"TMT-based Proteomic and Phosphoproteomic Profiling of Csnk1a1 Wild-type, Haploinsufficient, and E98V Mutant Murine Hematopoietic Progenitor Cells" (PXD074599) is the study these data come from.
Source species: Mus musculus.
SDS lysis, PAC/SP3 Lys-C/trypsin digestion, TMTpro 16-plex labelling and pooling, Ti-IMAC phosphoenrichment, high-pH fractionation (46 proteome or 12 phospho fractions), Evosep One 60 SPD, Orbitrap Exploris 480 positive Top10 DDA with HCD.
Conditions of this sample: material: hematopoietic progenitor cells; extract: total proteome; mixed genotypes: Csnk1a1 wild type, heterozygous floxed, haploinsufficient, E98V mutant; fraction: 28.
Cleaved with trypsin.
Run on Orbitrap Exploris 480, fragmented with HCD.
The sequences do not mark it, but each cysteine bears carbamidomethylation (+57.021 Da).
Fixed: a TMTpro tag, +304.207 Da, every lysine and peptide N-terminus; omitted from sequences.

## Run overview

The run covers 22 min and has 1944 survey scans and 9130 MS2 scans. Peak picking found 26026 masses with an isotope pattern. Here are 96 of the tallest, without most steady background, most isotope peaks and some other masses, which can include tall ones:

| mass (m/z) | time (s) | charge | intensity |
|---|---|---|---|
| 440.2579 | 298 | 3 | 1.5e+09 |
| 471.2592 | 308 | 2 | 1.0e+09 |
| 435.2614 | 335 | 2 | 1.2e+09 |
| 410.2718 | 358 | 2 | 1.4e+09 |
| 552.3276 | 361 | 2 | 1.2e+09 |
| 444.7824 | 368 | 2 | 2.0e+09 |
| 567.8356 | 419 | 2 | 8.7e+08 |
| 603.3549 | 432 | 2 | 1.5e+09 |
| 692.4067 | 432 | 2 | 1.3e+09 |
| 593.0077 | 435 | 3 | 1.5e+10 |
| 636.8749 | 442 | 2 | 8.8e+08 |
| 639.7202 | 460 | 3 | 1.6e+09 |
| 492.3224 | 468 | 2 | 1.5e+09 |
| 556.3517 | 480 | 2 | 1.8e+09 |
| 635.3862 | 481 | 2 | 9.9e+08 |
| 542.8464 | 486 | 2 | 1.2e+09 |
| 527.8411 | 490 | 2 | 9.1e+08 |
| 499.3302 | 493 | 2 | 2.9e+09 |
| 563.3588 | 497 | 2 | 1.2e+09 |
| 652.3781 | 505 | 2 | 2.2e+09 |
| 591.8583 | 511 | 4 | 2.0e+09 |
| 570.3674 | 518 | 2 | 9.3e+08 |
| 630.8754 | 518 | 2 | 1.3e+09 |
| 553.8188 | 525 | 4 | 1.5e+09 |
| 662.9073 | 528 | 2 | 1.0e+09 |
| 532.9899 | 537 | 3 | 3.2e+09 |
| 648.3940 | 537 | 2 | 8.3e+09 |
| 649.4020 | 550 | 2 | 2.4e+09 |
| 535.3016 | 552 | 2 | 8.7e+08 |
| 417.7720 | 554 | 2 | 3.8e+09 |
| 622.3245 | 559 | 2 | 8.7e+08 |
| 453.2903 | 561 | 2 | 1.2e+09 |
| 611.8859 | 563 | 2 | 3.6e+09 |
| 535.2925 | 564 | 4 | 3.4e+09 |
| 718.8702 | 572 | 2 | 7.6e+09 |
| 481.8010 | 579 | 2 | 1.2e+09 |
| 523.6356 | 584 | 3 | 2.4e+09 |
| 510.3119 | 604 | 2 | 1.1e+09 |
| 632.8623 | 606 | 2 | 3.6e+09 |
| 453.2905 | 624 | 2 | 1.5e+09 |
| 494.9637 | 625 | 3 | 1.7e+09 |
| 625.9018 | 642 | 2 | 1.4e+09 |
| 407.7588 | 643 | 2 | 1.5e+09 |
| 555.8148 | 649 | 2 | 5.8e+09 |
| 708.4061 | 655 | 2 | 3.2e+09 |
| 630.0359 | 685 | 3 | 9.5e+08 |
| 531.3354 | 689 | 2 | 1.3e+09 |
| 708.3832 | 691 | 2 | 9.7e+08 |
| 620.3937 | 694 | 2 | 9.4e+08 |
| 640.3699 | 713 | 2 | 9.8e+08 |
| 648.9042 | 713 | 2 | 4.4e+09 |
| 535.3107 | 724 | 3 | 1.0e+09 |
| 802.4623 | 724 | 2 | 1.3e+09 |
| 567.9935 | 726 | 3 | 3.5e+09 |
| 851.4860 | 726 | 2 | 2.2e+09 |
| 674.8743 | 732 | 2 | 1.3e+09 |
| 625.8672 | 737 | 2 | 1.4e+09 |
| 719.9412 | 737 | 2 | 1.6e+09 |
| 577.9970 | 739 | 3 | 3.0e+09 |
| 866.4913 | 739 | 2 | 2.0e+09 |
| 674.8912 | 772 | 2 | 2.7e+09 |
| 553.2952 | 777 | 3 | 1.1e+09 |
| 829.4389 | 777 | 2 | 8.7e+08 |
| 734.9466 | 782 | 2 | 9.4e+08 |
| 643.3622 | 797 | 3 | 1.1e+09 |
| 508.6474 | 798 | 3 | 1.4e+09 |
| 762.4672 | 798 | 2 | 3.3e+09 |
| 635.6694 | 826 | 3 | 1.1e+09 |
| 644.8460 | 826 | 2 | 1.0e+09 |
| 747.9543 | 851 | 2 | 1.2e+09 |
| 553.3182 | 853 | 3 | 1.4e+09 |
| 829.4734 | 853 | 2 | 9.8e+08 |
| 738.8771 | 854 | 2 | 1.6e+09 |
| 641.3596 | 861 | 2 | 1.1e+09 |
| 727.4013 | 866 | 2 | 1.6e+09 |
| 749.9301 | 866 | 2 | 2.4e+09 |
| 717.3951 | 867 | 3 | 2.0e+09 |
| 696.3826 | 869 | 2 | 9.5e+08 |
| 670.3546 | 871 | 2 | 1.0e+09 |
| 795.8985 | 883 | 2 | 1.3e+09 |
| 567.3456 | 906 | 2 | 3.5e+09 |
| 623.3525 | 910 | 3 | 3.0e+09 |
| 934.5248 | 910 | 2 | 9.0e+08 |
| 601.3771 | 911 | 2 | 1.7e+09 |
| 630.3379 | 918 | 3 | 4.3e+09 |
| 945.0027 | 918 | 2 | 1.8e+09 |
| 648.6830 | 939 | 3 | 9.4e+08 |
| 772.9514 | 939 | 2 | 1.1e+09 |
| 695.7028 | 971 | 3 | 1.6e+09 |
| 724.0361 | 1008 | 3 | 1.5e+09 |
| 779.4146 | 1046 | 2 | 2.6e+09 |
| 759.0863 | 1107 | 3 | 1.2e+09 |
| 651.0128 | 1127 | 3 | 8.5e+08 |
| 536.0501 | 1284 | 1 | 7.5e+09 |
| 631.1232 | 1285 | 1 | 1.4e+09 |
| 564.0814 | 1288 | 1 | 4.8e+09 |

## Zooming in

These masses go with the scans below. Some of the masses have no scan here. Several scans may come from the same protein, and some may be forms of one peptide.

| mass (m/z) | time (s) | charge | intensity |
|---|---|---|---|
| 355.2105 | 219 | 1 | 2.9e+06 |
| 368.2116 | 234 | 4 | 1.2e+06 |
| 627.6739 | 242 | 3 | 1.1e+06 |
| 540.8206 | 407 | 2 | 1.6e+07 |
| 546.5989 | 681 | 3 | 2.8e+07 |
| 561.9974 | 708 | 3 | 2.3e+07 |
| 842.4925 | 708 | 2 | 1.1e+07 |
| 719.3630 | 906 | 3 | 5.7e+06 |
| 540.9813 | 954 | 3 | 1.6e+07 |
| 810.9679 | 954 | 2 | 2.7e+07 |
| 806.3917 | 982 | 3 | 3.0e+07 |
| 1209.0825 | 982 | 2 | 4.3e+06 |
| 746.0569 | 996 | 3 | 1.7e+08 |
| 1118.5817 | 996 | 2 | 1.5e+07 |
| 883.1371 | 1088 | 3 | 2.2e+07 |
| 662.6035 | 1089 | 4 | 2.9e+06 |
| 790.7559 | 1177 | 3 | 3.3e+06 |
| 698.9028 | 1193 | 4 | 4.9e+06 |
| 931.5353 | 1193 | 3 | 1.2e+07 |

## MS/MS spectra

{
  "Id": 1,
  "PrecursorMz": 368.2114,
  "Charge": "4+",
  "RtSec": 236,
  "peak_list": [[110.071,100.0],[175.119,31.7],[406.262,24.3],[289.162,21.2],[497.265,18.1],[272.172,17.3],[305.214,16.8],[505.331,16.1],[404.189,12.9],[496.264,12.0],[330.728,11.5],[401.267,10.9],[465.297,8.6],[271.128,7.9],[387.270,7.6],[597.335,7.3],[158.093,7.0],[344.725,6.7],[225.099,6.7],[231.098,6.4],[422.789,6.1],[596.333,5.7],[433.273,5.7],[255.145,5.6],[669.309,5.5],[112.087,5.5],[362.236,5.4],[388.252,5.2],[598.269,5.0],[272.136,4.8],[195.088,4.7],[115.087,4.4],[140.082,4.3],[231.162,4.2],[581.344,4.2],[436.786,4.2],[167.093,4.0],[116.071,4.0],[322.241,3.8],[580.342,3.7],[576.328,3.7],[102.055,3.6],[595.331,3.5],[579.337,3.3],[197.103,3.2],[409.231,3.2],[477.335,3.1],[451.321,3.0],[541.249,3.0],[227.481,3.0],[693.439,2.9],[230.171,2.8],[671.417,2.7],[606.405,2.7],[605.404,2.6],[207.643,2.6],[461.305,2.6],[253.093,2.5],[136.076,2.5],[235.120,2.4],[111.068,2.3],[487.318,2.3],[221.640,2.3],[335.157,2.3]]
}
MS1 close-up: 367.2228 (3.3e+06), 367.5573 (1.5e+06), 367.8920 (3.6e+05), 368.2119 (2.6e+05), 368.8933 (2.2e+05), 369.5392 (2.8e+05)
Peptide candidates: {"RAGVLAGHDNR": "very strong"}
Protein: Guanine nucleotide-binding protein G(I)/G(S)/G(T) subunit beta-2 (Gnb2, P62880) (or a close relative)
Peak identities:
175.119,y_1
289.162,y_2
404.189,y_3
541.249,y_4
271.128,y_4 2+
598.269,y_5
669.309,y_6
335.157,y_6 2+
231.162,b_1 2+
344.725,b_4 2+
401.267,b_5 2+
436.786,b_6 2+
465.297,b_7 2+
158.093,y_1-NH3
272.136,y_2-NH3
671.417,b_4-NH3
167.093,internal GH-CO
195.088,internal GH
225.099,internal HD-CO
253.093,internal HD
110.071,immonium H
112.087,immonium R-NH3
305.214,cleaved tag

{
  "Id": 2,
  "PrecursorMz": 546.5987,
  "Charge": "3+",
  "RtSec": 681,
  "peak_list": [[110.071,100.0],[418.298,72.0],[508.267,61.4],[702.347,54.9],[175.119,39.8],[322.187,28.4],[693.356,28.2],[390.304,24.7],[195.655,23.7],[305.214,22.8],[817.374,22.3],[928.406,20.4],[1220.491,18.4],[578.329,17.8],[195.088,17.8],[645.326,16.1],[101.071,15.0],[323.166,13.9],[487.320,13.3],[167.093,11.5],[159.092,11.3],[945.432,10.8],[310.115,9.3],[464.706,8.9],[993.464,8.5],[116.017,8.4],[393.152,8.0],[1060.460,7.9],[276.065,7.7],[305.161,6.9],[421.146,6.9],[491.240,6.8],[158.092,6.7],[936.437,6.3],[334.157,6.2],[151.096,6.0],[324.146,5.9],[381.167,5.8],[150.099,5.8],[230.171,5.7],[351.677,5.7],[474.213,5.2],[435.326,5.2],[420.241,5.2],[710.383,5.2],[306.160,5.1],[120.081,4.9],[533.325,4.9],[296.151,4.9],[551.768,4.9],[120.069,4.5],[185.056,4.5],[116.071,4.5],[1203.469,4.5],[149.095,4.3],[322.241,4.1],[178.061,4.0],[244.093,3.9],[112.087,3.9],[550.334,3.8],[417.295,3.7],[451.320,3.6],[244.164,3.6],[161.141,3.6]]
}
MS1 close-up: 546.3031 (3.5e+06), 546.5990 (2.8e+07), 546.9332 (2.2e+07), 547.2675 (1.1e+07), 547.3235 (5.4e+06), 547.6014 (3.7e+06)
Peptide candidates: {"ICDQDGHWFR": "very strong"}
Protein: Calcitonin gene-related peptide type 1 receptor (Calcrl, Q9R1W5)
Peak identities:
175.119,y_1
322.187,y_2
508.267,y_3
645.326,y_4
323.166,y_4 2+
702.347,y_5
351.677,y_5 2+
817.374,y_6
945.432,y_7
1060.460,y_8
1220.491,y_9
418.298,b_1
578.329,b_2
693.356,b_3
936.437,b_5
993.464,b_6
158.092,y_1-NH3
305.161,y_2-NH3
491.240,y_3-NH3
928.406,y_7-NH3
464.706,y_7-NH3 2+
1203.469,y_9-NH3
390.304,a_1
550.334,a_2
167.093,internal GH-CO
195.088,internal GH
244.093,internal DQ
276.065,internal CD
296.151,internal HW-CO
306.160,internal WF-CO
310.115,internal DGH
324.146,internal HW
334.157,internal WF
381.167,internal GHW
101.071,immonium Q
110.071,immonium H
112.087,immonium R-NH3
120.081,immonium F
159.092,immonium W
305.214,cleaved tag

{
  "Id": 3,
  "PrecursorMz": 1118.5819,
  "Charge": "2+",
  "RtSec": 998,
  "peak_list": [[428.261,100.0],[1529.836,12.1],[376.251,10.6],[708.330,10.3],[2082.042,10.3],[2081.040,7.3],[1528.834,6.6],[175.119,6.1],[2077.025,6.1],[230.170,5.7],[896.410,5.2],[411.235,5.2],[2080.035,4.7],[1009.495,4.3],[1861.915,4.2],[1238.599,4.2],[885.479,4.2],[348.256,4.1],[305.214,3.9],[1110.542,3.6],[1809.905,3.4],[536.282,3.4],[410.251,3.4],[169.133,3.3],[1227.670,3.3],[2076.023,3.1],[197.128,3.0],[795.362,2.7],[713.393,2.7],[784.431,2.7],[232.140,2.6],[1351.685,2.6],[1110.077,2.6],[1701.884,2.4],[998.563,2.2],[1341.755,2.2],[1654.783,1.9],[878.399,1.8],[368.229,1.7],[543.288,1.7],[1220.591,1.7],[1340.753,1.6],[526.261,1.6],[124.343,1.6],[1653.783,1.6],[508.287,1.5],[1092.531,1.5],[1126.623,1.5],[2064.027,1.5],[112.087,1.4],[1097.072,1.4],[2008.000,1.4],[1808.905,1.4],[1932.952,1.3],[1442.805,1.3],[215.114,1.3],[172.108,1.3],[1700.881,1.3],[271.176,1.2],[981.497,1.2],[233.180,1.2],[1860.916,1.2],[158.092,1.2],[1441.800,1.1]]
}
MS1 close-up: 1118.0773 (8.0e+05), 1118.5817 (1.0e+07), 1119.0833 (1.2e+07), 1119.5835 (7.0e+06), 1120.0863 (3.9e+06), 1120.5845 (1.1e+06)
Peptide candidates: {"ACGDSTLTQITAGLDPVGR": "very strong"}
Protein: Guanine nucleotide-binding protein G(I)/G(S)/G(T) subunit beta-2 (Gnb2, P62880)
Peak identities:
175.119,y_1
232.140,y_2
428.261,y_4
543.288,y_5
713.393,y_7
784.431,y_8
885.479,y_9
998.563,y_10
1126.623,y_11
1227.670,y_12
1340.753,y_13
1441.800,y_14
1528.834,y_15
1700.881,y_17
1860.916,y_18
376.251,b_1
536.282,b_2
708.330,b_4
795.362,b_5
896.410,b_6
1009.495,b_7
1110.542,b_8
1238.599,b_9
1351.685,b_10
1808.905,b_15
158.092,y_1-NH3
215.114,y_2-NH3
410.251,y_4-H2O
411.235,y_4-NH3
526.261,y_5-NH3
878.399,b_6-H2O
1092.531,b_8-H2O
1220.591,b_9-H2O
348.256,a_1
508.287,a_2
981.497,a_7
1110.077,precursor-NH3 2+
169.133,internal PV-CO
197.128,internal PV
112.087,immonium R-NH3
305.214,cleaved tag
1341.755,y_13 isotope
1442.805,y_14 isotope
1529.836,y_15 isotope
1701.884,y_17 isotope

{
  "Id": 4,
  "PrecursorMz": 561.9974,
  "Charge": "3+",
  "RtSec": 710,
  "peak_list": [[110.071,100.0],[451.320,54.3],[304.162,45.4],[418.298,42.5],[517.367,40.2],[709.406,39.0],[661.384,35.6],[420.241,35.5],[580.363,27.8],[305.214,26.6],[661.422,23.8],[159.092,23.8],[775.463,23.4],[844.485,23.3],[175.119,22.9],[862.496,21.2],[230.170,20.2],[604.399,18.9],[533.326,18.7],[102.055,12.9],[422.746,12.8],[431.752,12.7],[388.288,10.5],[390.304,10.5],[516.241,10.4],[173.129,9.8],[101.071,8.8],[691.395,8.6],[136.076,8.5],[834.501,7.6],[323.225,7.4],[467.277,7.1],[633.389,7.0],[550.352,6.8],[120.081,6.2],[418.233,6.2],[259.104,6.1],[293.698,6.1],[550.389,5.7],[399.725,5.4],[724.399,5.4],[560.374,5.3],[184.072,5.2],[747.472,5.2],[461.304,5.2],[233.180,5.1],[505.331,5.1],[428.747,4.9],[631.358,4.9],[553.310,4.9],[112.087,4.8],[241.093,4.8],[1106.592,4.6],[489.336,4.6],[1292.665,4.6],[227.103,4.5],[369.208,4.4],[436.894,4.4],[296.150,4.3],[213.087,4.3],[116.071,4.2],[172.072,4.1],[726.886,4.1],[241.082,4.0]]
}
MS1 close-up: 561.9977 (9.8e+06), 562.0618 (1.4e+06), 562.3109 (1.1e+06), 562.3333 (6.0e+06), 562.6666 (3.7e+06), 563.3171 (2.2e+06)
Peptide candidates: {"LVSGNSIEEK": "very strong"}
Protein: E1A-binding protein p400 (Ep400, Q8CHI8)
Peak identities:
451.320,y_1
580.363,y_2
709.406,y_3
418.298,b_1
517.367,b_2
604.399,b_3
661.422,b_4
775.463,b_5
862.496,b_6
691.395,y_3-H2O
844.485,b_6-H2O
390.304,a_1
747.472,a_5
834.501,a_6
241.093,internal SGN-H2O
259.104,internal SGN
102.055,immonium E
305.214,cleaved tag

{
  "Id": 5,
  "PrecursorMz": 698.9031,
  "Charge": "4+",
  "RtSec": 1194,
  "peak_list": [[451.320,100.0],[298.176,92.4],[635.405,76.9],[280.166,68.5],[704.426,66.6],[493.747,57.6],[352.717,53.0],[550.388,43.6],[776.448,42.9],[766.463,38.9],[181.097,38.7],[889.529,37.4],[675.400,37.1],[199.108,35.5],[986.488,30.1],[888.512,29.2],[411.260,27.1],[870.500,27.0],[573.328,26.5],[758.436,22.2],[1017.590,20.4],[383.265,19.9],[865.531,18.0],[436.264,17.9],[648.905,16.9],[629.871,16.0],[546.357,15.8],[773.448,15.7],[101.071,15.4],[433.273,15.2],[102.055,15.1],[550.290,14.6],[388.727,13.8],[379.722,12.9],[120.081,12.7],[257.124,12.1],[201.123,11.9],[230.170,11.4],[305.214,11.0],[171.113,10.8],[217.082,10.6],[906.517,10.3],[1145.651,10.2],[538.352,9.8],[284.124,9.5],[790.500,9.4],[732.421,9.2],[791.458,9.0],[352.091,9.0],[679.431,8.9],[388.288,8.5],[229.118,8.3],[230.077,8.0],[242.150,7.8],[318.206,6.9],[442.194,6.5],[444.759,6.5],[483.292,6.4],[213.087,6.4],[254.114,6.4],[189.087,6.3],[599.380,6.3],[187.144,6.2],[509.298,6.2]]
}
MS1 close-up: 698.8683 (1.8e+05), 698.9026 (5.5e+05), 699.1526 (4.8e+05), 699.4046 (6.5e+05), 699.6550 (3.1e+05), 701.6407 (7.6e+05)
Peptide candidates: {"QIETLQQLVEVDGGIVSEVK": "very strong"}
Protein: Angiopoietin-related protein 2 (Angptl2, Q9R045)
Peak identities:
451.320,y_1
550.388,y_2
679.431,y_3
766.463,y_4
865.531,y_5
888.512,y_14 2+
433.273,b_1
546.357,b_2
675.400,b_3
776.448,b_4
889.529,b_5
1017.590,b_6
1145.651,b_7
758.436,b_4-H2O
230.077,internal DGG
483.292,internal LQQL
101.071,immonium Q
102.055,immonium E
305.214,cleaved tag

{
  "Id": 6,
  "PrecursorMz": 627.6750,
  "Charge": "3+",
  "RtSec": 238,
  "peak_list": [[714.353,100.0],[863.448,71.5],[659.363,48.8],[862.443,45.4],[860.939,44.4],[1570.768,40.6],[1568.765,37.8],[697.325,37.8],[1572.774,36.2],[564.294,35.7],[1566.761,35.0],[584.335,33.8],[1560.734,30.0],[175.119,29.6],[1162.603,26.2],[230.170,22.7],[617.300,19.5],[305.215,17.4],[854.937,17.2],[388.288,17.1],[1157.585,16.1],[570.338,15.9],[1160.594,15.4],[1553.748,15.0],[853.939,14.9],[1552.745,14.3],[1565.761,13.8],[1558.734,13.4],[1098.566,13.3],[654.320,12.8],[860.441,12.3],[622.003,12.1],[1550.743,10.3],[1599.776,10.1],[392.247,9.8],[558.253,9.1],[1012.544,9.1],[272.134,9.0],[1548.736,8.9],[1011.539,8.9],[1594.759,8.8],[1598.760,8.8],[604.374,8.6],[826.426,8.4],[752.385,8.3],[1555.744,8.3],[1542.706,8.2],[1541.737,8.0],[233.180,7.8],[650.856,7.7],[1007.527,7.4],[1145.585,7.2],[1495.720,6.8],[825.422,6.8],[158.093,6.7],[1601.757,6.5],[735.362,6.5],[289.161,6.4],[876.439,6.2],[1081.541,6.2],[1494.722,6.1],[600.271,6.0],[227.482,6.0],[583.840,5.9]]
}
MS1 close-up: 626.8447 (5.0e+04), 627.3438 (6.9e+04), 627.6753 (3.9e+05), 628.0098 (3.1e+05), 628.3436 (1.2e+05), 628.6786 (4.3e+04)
Peptide candidates: {"SGN(+0.98)GGGKPPSGSNR": "very strong"}
Protein: Cohesin subunit SA-2 (Stag2, O35638)
Peak identities:
175.119,y_1
289.161,y_2
617.300,y_6
714.353,y_7
659.363,y_11 2+
392.247,b_1
564.294,b_3
735.362,b_6
584.335,b_7 2+
158.093,y_1-NH3
272.134,y_2-NH3
600.271,y_6-NH3
697.325,y_7-NH3
650.856,y_11-NH3 2+
622.003,precursor-NH3 3+
604.374,internal GGGK
305.215,cleaved tag

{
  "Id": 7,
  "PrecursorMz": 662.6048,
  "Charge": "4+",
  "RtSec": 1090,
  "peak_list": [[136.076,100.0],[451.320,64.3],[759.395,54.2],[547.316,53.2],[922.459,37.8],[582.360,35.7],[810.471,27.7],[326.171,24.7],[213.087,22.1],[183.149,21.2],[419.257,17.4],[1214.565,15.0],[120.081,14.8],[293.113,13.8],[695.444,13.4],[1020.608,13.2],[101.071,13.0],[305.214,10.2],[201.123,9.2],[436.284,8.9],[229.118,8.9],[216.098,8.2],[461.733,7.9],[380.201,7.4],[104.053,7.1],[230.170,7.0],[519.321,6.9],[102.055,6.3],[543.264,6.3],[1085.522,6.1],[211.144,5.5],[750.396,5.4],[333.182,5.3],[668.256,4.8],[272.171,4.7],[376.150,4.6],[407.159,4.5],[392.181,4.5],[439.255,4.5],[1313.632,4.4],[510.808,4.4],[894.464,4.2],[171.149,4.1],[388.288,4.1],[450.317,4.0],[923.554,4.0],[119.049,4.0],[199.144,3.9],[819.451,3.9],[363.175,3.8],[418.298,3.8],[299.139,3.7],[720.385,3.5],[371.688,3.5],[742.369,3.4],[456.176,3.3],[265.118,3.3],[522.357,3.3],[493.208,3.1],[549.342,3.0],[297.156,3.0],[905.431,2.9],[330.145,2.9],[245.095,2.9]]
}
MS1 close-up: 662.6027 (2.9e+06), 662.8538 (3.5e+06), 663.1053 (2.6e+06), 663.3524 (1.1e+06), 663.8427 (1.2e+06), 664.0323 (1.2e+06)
Peptide candidates: {"NQPDYYEVVSQPIDLMK": "very strong"}
Protein: Protein polybromo-1 (Pbrm1, Q8BSQ9)
Peak identities:
451.320,y_1
582.360,y_2
695.444,y_3
810.471,y_4
923.554,y_5
1020.608,y_6
510.808,y_6 2+
419.257,b_1
547.316,b_2
759.395,b_4
922.459,b_5
1085.522,b_6
1214.565,b_7
1313.632,b_8
742.369,b_4-NH3
905.431,b_5-NH3
519.321,a_2
894.464,a_5
171.149,internal VV-CO
183.149,internal PI-CO
199.144,internal VV
201.123,internal EV-CO
211.144,internal PI
213.087,internal PD
216.098,internal SQ
229.118,internal EV
265.118,internal YE-CO
293.113,internal YE
326.171,internal PID
376.150,internal PDY
392.181,internal YEV
439.255,internal PIDL
456.176,internal YYE
668.256,internal PDYYE
101.071,immonium Q
102.055,immonium E
104.053,immonium M
136.076,immonium Y
305.214,cleaved tag

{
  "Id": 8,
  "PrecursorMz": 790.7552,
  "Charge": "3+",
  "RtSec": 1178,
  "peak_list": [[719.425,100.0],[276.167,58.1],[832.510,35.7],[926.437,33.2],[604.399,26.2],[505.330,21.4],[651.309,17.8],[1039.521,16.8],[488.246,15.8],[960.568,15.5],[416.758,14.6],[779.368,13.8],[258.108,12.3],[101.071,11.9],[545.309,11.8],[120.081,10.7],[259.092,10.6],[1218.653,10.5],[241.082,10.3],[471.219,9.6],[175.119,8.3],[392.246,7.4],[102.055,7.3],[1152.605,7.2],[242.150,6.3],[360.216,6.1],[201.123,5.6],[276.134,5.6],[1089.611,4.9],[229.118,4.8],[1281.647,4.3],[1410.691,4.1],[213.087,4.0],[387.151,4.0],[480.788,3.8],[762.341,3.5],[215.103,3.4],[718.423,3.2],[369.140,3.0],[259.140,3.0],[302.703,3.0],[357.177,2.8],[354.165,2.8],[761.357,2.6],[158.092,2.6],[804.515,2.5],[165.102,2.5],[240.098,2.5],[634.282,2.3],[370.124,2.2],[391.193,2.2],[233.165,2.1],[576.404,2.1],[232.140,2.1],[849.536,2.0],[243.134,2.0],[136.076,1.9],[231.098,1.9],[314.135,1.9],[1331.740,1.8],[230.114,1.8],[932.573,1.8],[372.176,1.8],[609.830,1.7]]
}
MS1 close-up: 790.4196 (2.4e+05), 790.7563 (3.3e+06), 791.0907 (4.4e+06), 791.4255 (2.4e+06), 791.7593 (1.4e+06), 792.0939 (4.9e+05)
Peptide candidates: {"SLVDLQEELLFQYPDTR": "very strong"}
Protein: Protein AATF (Aatf, Q9JKX4)
Peak identities:
175.119,y_1
276.167,y_2
391.193,y_3
488.246,y_4
651.309,y_5
779.368,y_6
926.437,y_7
1039.521,y_8
1152.605,y_9
1281.647,y_10
1410.691,y_11
392.246,b_1
505.330,b_2
604.399,b_3
719.425,b_4
832.510,b_5
960.568,b_6
1089.611,b_7
1218.653,b_8
1331.740,b_9
158.092,y_1-NH3
259.140,y_2-NH3
471.219,y_4-NH3
634.282,y_5-NH3
761.357,y_6-H2O
762.341,y_6-NH3
576.404,a_3
804.515,a_5
932.573,a_6
201.123,internal DL-CO
213.087,internal PD
215.103,internal VD
229.118,internal DL
230.114,internal QE-CO
231.098,internal EE-CO
240.098,internal QE-H2O
241.082,internal EE-H2O
242.150,internal LQ
243.134,internal EL
258.108,internal QE
259.092,internal EE
276.134,internal FQ
314.135,internal PDT
354.165,internal EEL-H2O
357.177,internal DLQ
369.140,internal QEE-H2O
372.176,internal EEL
387.151,internal QEE
101.071,immonium Q
102.055,immonium E
120.081,immonium F
136.076,immonium Y

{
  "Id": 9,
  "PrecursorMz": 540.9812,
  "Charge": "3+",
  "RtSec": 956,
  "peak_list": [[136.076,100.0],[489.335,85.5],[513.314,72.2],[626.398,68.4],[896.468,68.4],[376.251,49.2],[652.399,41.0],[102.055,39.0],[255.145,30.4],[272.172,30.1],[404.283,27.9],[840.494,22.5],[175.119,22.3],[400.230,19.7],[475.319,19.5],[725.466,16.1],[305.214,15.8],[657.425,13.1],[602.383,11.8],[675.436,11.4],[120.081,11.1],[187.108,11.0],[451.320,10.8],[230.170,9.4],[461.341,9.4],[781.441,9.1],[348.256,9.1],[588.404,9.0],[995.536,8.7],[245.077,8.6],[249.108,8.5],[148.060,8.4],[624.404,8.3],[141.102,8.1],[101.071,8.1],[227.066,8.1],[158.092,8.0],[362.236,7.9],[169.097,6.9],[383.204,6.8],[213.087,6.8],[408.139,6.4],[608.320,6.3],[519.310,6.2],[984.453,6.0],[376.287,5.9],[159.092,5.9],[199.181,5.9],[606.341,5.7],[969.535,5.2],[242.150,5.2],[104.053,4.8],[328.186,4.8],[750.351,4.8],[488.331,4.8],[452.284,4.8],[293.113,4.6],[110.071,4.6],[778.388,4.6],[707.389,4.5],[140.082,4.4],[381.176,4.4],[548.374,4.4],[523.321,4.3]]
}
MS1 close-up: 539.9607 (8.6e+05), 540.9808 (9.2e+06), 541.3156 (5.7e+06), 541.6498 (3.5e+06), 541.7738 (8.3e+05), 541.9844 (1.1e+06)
Peptide candidates: {"ALYEDVILQPR": "very strong"}
Protein: E1A-binding protein p400 (Ep400, Q8CHI8)
Peak identities:
175.119,y_1
272.172,y_2
400.230,y_3
513.314,y_4
626.398,y_5
725.466,y_6
840.494,y_7
969.535,y_8
376.251,b_1
489.335,b_2
652.399,b_3
781.441,b_4
896.468,b_5
995.536,b_6
158.092,y_1-NH3
255.145,y_2-NH3
383.204,y_3-NH3
348.256,a_1
461.341,a_2
624.404,a_3
227.066,internal ED-H2O
242.150,internal LQ
245.077,internal ED
293.113,internal YE
328.186,internal DVI
408.139,internal YED
452.284,internal ILQP
101.071,immonium Q
102.055,immonium E
136.076,immonium Y
305.214,cleaved tag

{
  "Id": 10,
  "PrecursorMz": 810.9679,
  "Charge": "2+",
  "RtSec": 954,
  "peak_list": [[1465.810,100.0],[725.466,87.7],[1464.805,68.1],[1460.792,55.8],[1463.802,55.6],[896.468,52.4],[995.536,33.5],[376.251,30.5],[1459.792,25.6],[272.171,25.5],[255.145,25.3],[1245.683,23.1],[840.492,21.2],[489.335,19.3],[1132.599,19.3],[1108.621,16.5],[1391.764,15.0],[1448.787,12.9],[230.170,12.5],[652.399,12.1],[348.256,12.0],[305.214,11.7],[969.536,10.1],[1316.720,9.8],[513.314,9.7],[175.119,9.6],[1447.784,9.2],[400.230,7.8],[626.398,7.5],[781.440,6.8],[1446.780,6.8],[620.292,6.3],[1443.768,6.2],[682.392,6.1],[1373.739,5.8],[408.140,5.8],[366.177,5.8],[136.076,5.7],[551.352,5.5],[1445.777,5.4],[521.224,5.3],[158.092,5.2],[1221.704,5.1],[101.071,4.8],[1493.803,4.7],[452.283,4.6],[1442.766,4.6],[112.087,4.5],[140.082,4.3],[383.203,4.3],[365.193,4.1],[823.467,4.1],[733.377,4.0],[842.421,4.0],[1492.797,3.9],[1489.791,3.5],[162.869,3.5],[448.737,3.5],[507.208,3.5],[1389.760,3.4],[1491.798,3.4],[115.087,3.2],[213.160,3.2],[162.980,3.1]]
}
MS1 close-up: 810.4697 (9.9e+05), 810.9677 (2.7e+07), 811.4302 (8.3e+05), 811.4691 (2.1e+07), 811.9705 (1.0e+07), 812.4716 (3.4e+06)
Same neutral mass as scan 9, at another charge and at about the same time. The peaks in common include scan 9's y_1, y_2, y_3, y_4, y_5, y_6, y_7 and y_8.
Peptide candidates: {"ALYEDVILQPR": "very strong"}
Protein: E1A-binding protein p400 (Ep400, Q8CHI8)
Peak identities:
175.119,y_1
272.171,y_2
400.230,y_3
513.314,y_4
626.398,y_5
725.466,y_6
840.492,y_7
969.536,y_8
1132.599,y_9
1245.683,y_10
376.251,b_1
489.335,b_2
652.399,b_3
781.440,b_4
896.468,b_5
995.536,b_6
1108.621,b_7
1221.704,b_8
158.092,y_1-NH3
255.145,y_2-NH3
383.203,y_3-NH3
823.467,y_7-NH3
348.256,a_1
213.160,internal VI
408.140,internal YED
507.208,internal YEDV
521.224,internal LYED
101.071,immonium Q
112.087,immonium R-NH3
136.076,immonium Y
305.214,cleaved tag

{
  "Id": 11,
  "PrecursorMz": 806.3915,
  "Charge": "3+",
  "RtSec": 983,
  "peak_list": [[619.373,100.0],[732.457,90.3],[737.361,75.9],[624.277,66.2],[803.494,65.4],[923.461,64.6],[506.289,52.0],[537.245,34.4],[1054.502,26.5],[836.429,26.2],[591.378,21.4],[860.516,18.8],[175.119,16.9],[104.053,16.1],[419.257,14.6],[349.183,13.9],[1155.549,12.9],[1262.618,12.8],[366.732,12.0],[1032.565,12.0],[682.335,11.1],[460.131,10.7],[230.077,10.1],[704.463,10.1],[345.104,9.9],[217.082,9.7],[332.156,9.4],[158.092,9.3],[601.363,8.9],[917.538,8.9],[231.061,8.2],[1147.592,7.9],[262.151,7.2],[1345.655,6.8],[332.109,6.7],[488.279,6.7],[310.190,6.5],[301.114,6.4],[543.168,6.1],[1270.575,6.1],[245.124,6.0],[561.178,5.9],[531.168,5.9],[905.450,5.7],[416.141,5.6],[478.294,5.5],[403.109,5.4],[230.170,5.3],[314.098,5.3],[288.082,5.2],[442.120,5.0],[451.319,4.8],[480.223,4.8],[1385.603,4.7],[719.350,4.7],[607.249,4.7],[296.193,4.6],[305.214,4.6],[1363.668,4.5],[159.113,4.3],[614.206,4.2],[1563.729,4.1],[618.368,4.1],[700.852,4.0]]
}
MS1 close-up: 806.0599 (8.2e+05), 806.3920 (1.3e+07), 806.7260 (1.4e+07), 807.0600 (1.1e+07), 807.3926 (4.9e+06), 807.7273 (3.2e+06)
Peptide candidates: {"NSLLAGGDDDTMSVISGMSSR": "very strong"}
Protein: Cohesin subunit SA-2 (Stag2, O35638)
Peak identities:
175.119,y_1
262.151,y_2
349.183,y_3
480.223,y_4
537.245,y_5
624.277,y_6
737.361,y_7
836.429,y_8
923.461,y_9
1054.502,y_10
1155.549,y_11
1270.575,y_12
1385.603,y_13
419.257,b_1
506.289,b_2
619.373,b_3
732.457,b_4
803.494,b_5
860.516,b_6
917.538,b_7
1032.565,b_8
1147.592,b_9
1262.618,b_10
1363.668,b_11
158.092,y_1-NH3
245.124,y_2-NH3
332.156,y_3-NH3
607.249,y_6-NH3
719.350,y_7-H2O
905.450,y_9-H2O
488.279,b_2-H2O
601.363,b_3-H2O
1345.655,b_11-H2O
1563.729,b_13-H2O
478.294,a_2
591.378,a_3
704.463,a_4
217.082,internal DT
230.077,internal GGD
231.061,internal DD
288.082,internal GDD
301.114,internal AGGD
314.098,internal DDT-H2O
332.109,internal DDT
345.104,internal GGDD
403.109,internal GDDD
104.053,immonium M
305.214,cleaved tag

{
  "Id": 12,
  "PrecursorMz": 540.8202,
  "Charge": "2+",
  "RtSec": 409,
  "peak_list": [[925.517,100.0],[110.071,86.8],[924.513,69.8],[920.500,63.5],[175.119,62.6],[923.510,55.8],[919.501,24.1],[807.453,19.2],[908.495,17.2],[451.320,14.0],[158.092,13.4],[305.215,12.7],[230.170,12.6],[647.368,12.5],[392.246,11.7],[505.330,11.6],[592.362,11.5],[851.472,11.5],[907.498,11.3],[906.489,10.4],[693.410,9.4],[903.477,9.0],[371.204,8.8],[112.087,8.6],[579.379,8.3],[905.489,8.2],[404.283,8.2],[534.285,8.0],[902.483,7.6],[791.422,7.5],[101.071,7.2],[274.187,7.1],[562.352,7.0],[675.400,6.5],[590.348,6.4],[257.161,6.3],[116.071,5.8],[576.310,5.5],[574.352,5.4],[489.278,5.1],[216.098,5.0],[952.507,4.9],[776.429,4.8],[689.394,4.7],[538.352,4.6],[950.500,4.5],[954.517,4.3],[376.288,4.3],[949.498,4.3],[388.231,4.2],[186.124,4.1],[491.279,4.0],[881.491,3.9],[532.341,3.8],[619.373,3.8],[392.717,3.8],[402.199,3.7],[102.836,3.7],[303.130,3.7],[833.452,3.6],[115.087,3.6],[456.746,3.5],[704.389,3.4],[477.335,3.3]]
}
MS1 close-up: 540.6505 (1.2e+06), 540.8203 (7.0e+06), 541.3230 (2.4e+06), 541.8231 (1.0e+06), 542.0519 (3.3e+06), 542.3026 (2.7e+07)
Peptide candidates: {"SISTNVR": "very strong"}
Protein: Armadillo-like helical domain-containing protein 3 (Armh3, Q6PD19)
Peak identities:
175.119,y_1
274.187,y_2
388.231,y_3
489.278,y_4
576.310,y_5
689.394,y_6
392.246,b_1
505.330,b_2
592.362,b_3
693.410,b_4
807.453,b_5
158.092,y_1-NH3
257.161,y_2-NH3
371.204,y_3-NH3
574.352,b_3-H2O
675.400,b_4-H2O
477.335,a_2
303.130,internal STN
402.199,internal STNV
112.087,immonium R-NH3
305.215,cleaved tag

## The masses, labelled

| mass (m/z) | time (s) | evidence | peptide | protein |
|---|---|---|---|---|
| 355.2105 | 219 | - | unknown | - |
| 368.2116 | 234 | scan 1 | RAGVLAGHDNR | Gnb2 (or a close relative) |
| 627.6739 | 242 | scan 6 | SGN(+0.98)GGGKPPSGSNR | Stag2 |
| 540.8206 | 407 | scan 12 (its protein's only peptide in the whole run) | SISTNVR | Armh3 (rests on one peptide) |
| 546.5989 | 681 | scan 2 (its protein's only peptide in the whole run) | ICDQDGHWFR | Calcrl (rests on one peptide) |
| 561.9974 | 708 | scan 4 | LVSGNSIEEK | Ep400 |
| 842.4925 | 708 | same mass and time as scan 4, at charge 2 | LVSGNSIEEK | Ep400 |
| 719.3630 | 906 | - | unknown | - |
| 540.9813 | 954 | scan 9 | ALYEDVILQPR | Ep400 |
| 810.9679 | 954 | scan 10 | ALYEDVILQPR | Ep400 |
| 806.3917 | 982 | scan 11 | NSLLAGGDDDTMSVISGMSSR | Stag2 |
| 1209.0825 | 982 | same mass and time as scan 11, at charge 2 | NSLLAGGDDDTMSVISGMSSR | Stag2 |
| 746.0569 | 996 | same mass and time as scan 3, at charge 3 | ACGDSTLTQITAGLDPVGR | Gnb2 |
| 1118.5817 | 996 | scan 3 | ACGDSTLTQITAGLDPVGR | Gnb2 |
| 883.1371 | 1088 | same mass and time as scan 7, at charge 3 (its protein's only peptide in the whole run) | NQPDYYEVVSQPIDLMK | Pbrm1 (rests on one peptide) |
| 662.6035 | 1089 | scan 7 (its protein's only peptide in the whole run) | NQPDYYEVVSQPIDLMK | Pbrm1 (rests on one peptide) |
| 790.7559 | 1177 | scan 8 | SLVDLQEELLFQYPDTR | Aatf |
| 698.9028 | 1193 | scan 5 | QIETLQQLVEVDGGIVSEVK | Angptl2 |
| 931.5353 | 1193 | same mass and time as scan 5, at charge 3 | QIETLQQLVEVDGGIVSEVK | Angptl2 |

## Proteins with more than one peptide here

- Scans 1 and 3: 2 peptides of Guanine nucleotide-binding protein G(I)/G(S)/G(T) subunit beta-2 (Gnb2, P62880). These scans cover residues 24-42 and 304-314 of its 340 residues. 1 of the peptides could also come from a close relative.
- Scans 4, 9 and 10: 2 peptides of E1A-binding protein p400 (Ep400, Q8CHI8). These scans cover residues 1333-1343 and 1937-1946 of its 3072 residues.
- Scans 6 and 11: 2 peptides of Cohesin subunit SA-2 (Stag2, O35638). These scans cover residues 56-69 and 1046-1066 of its 1231 residues.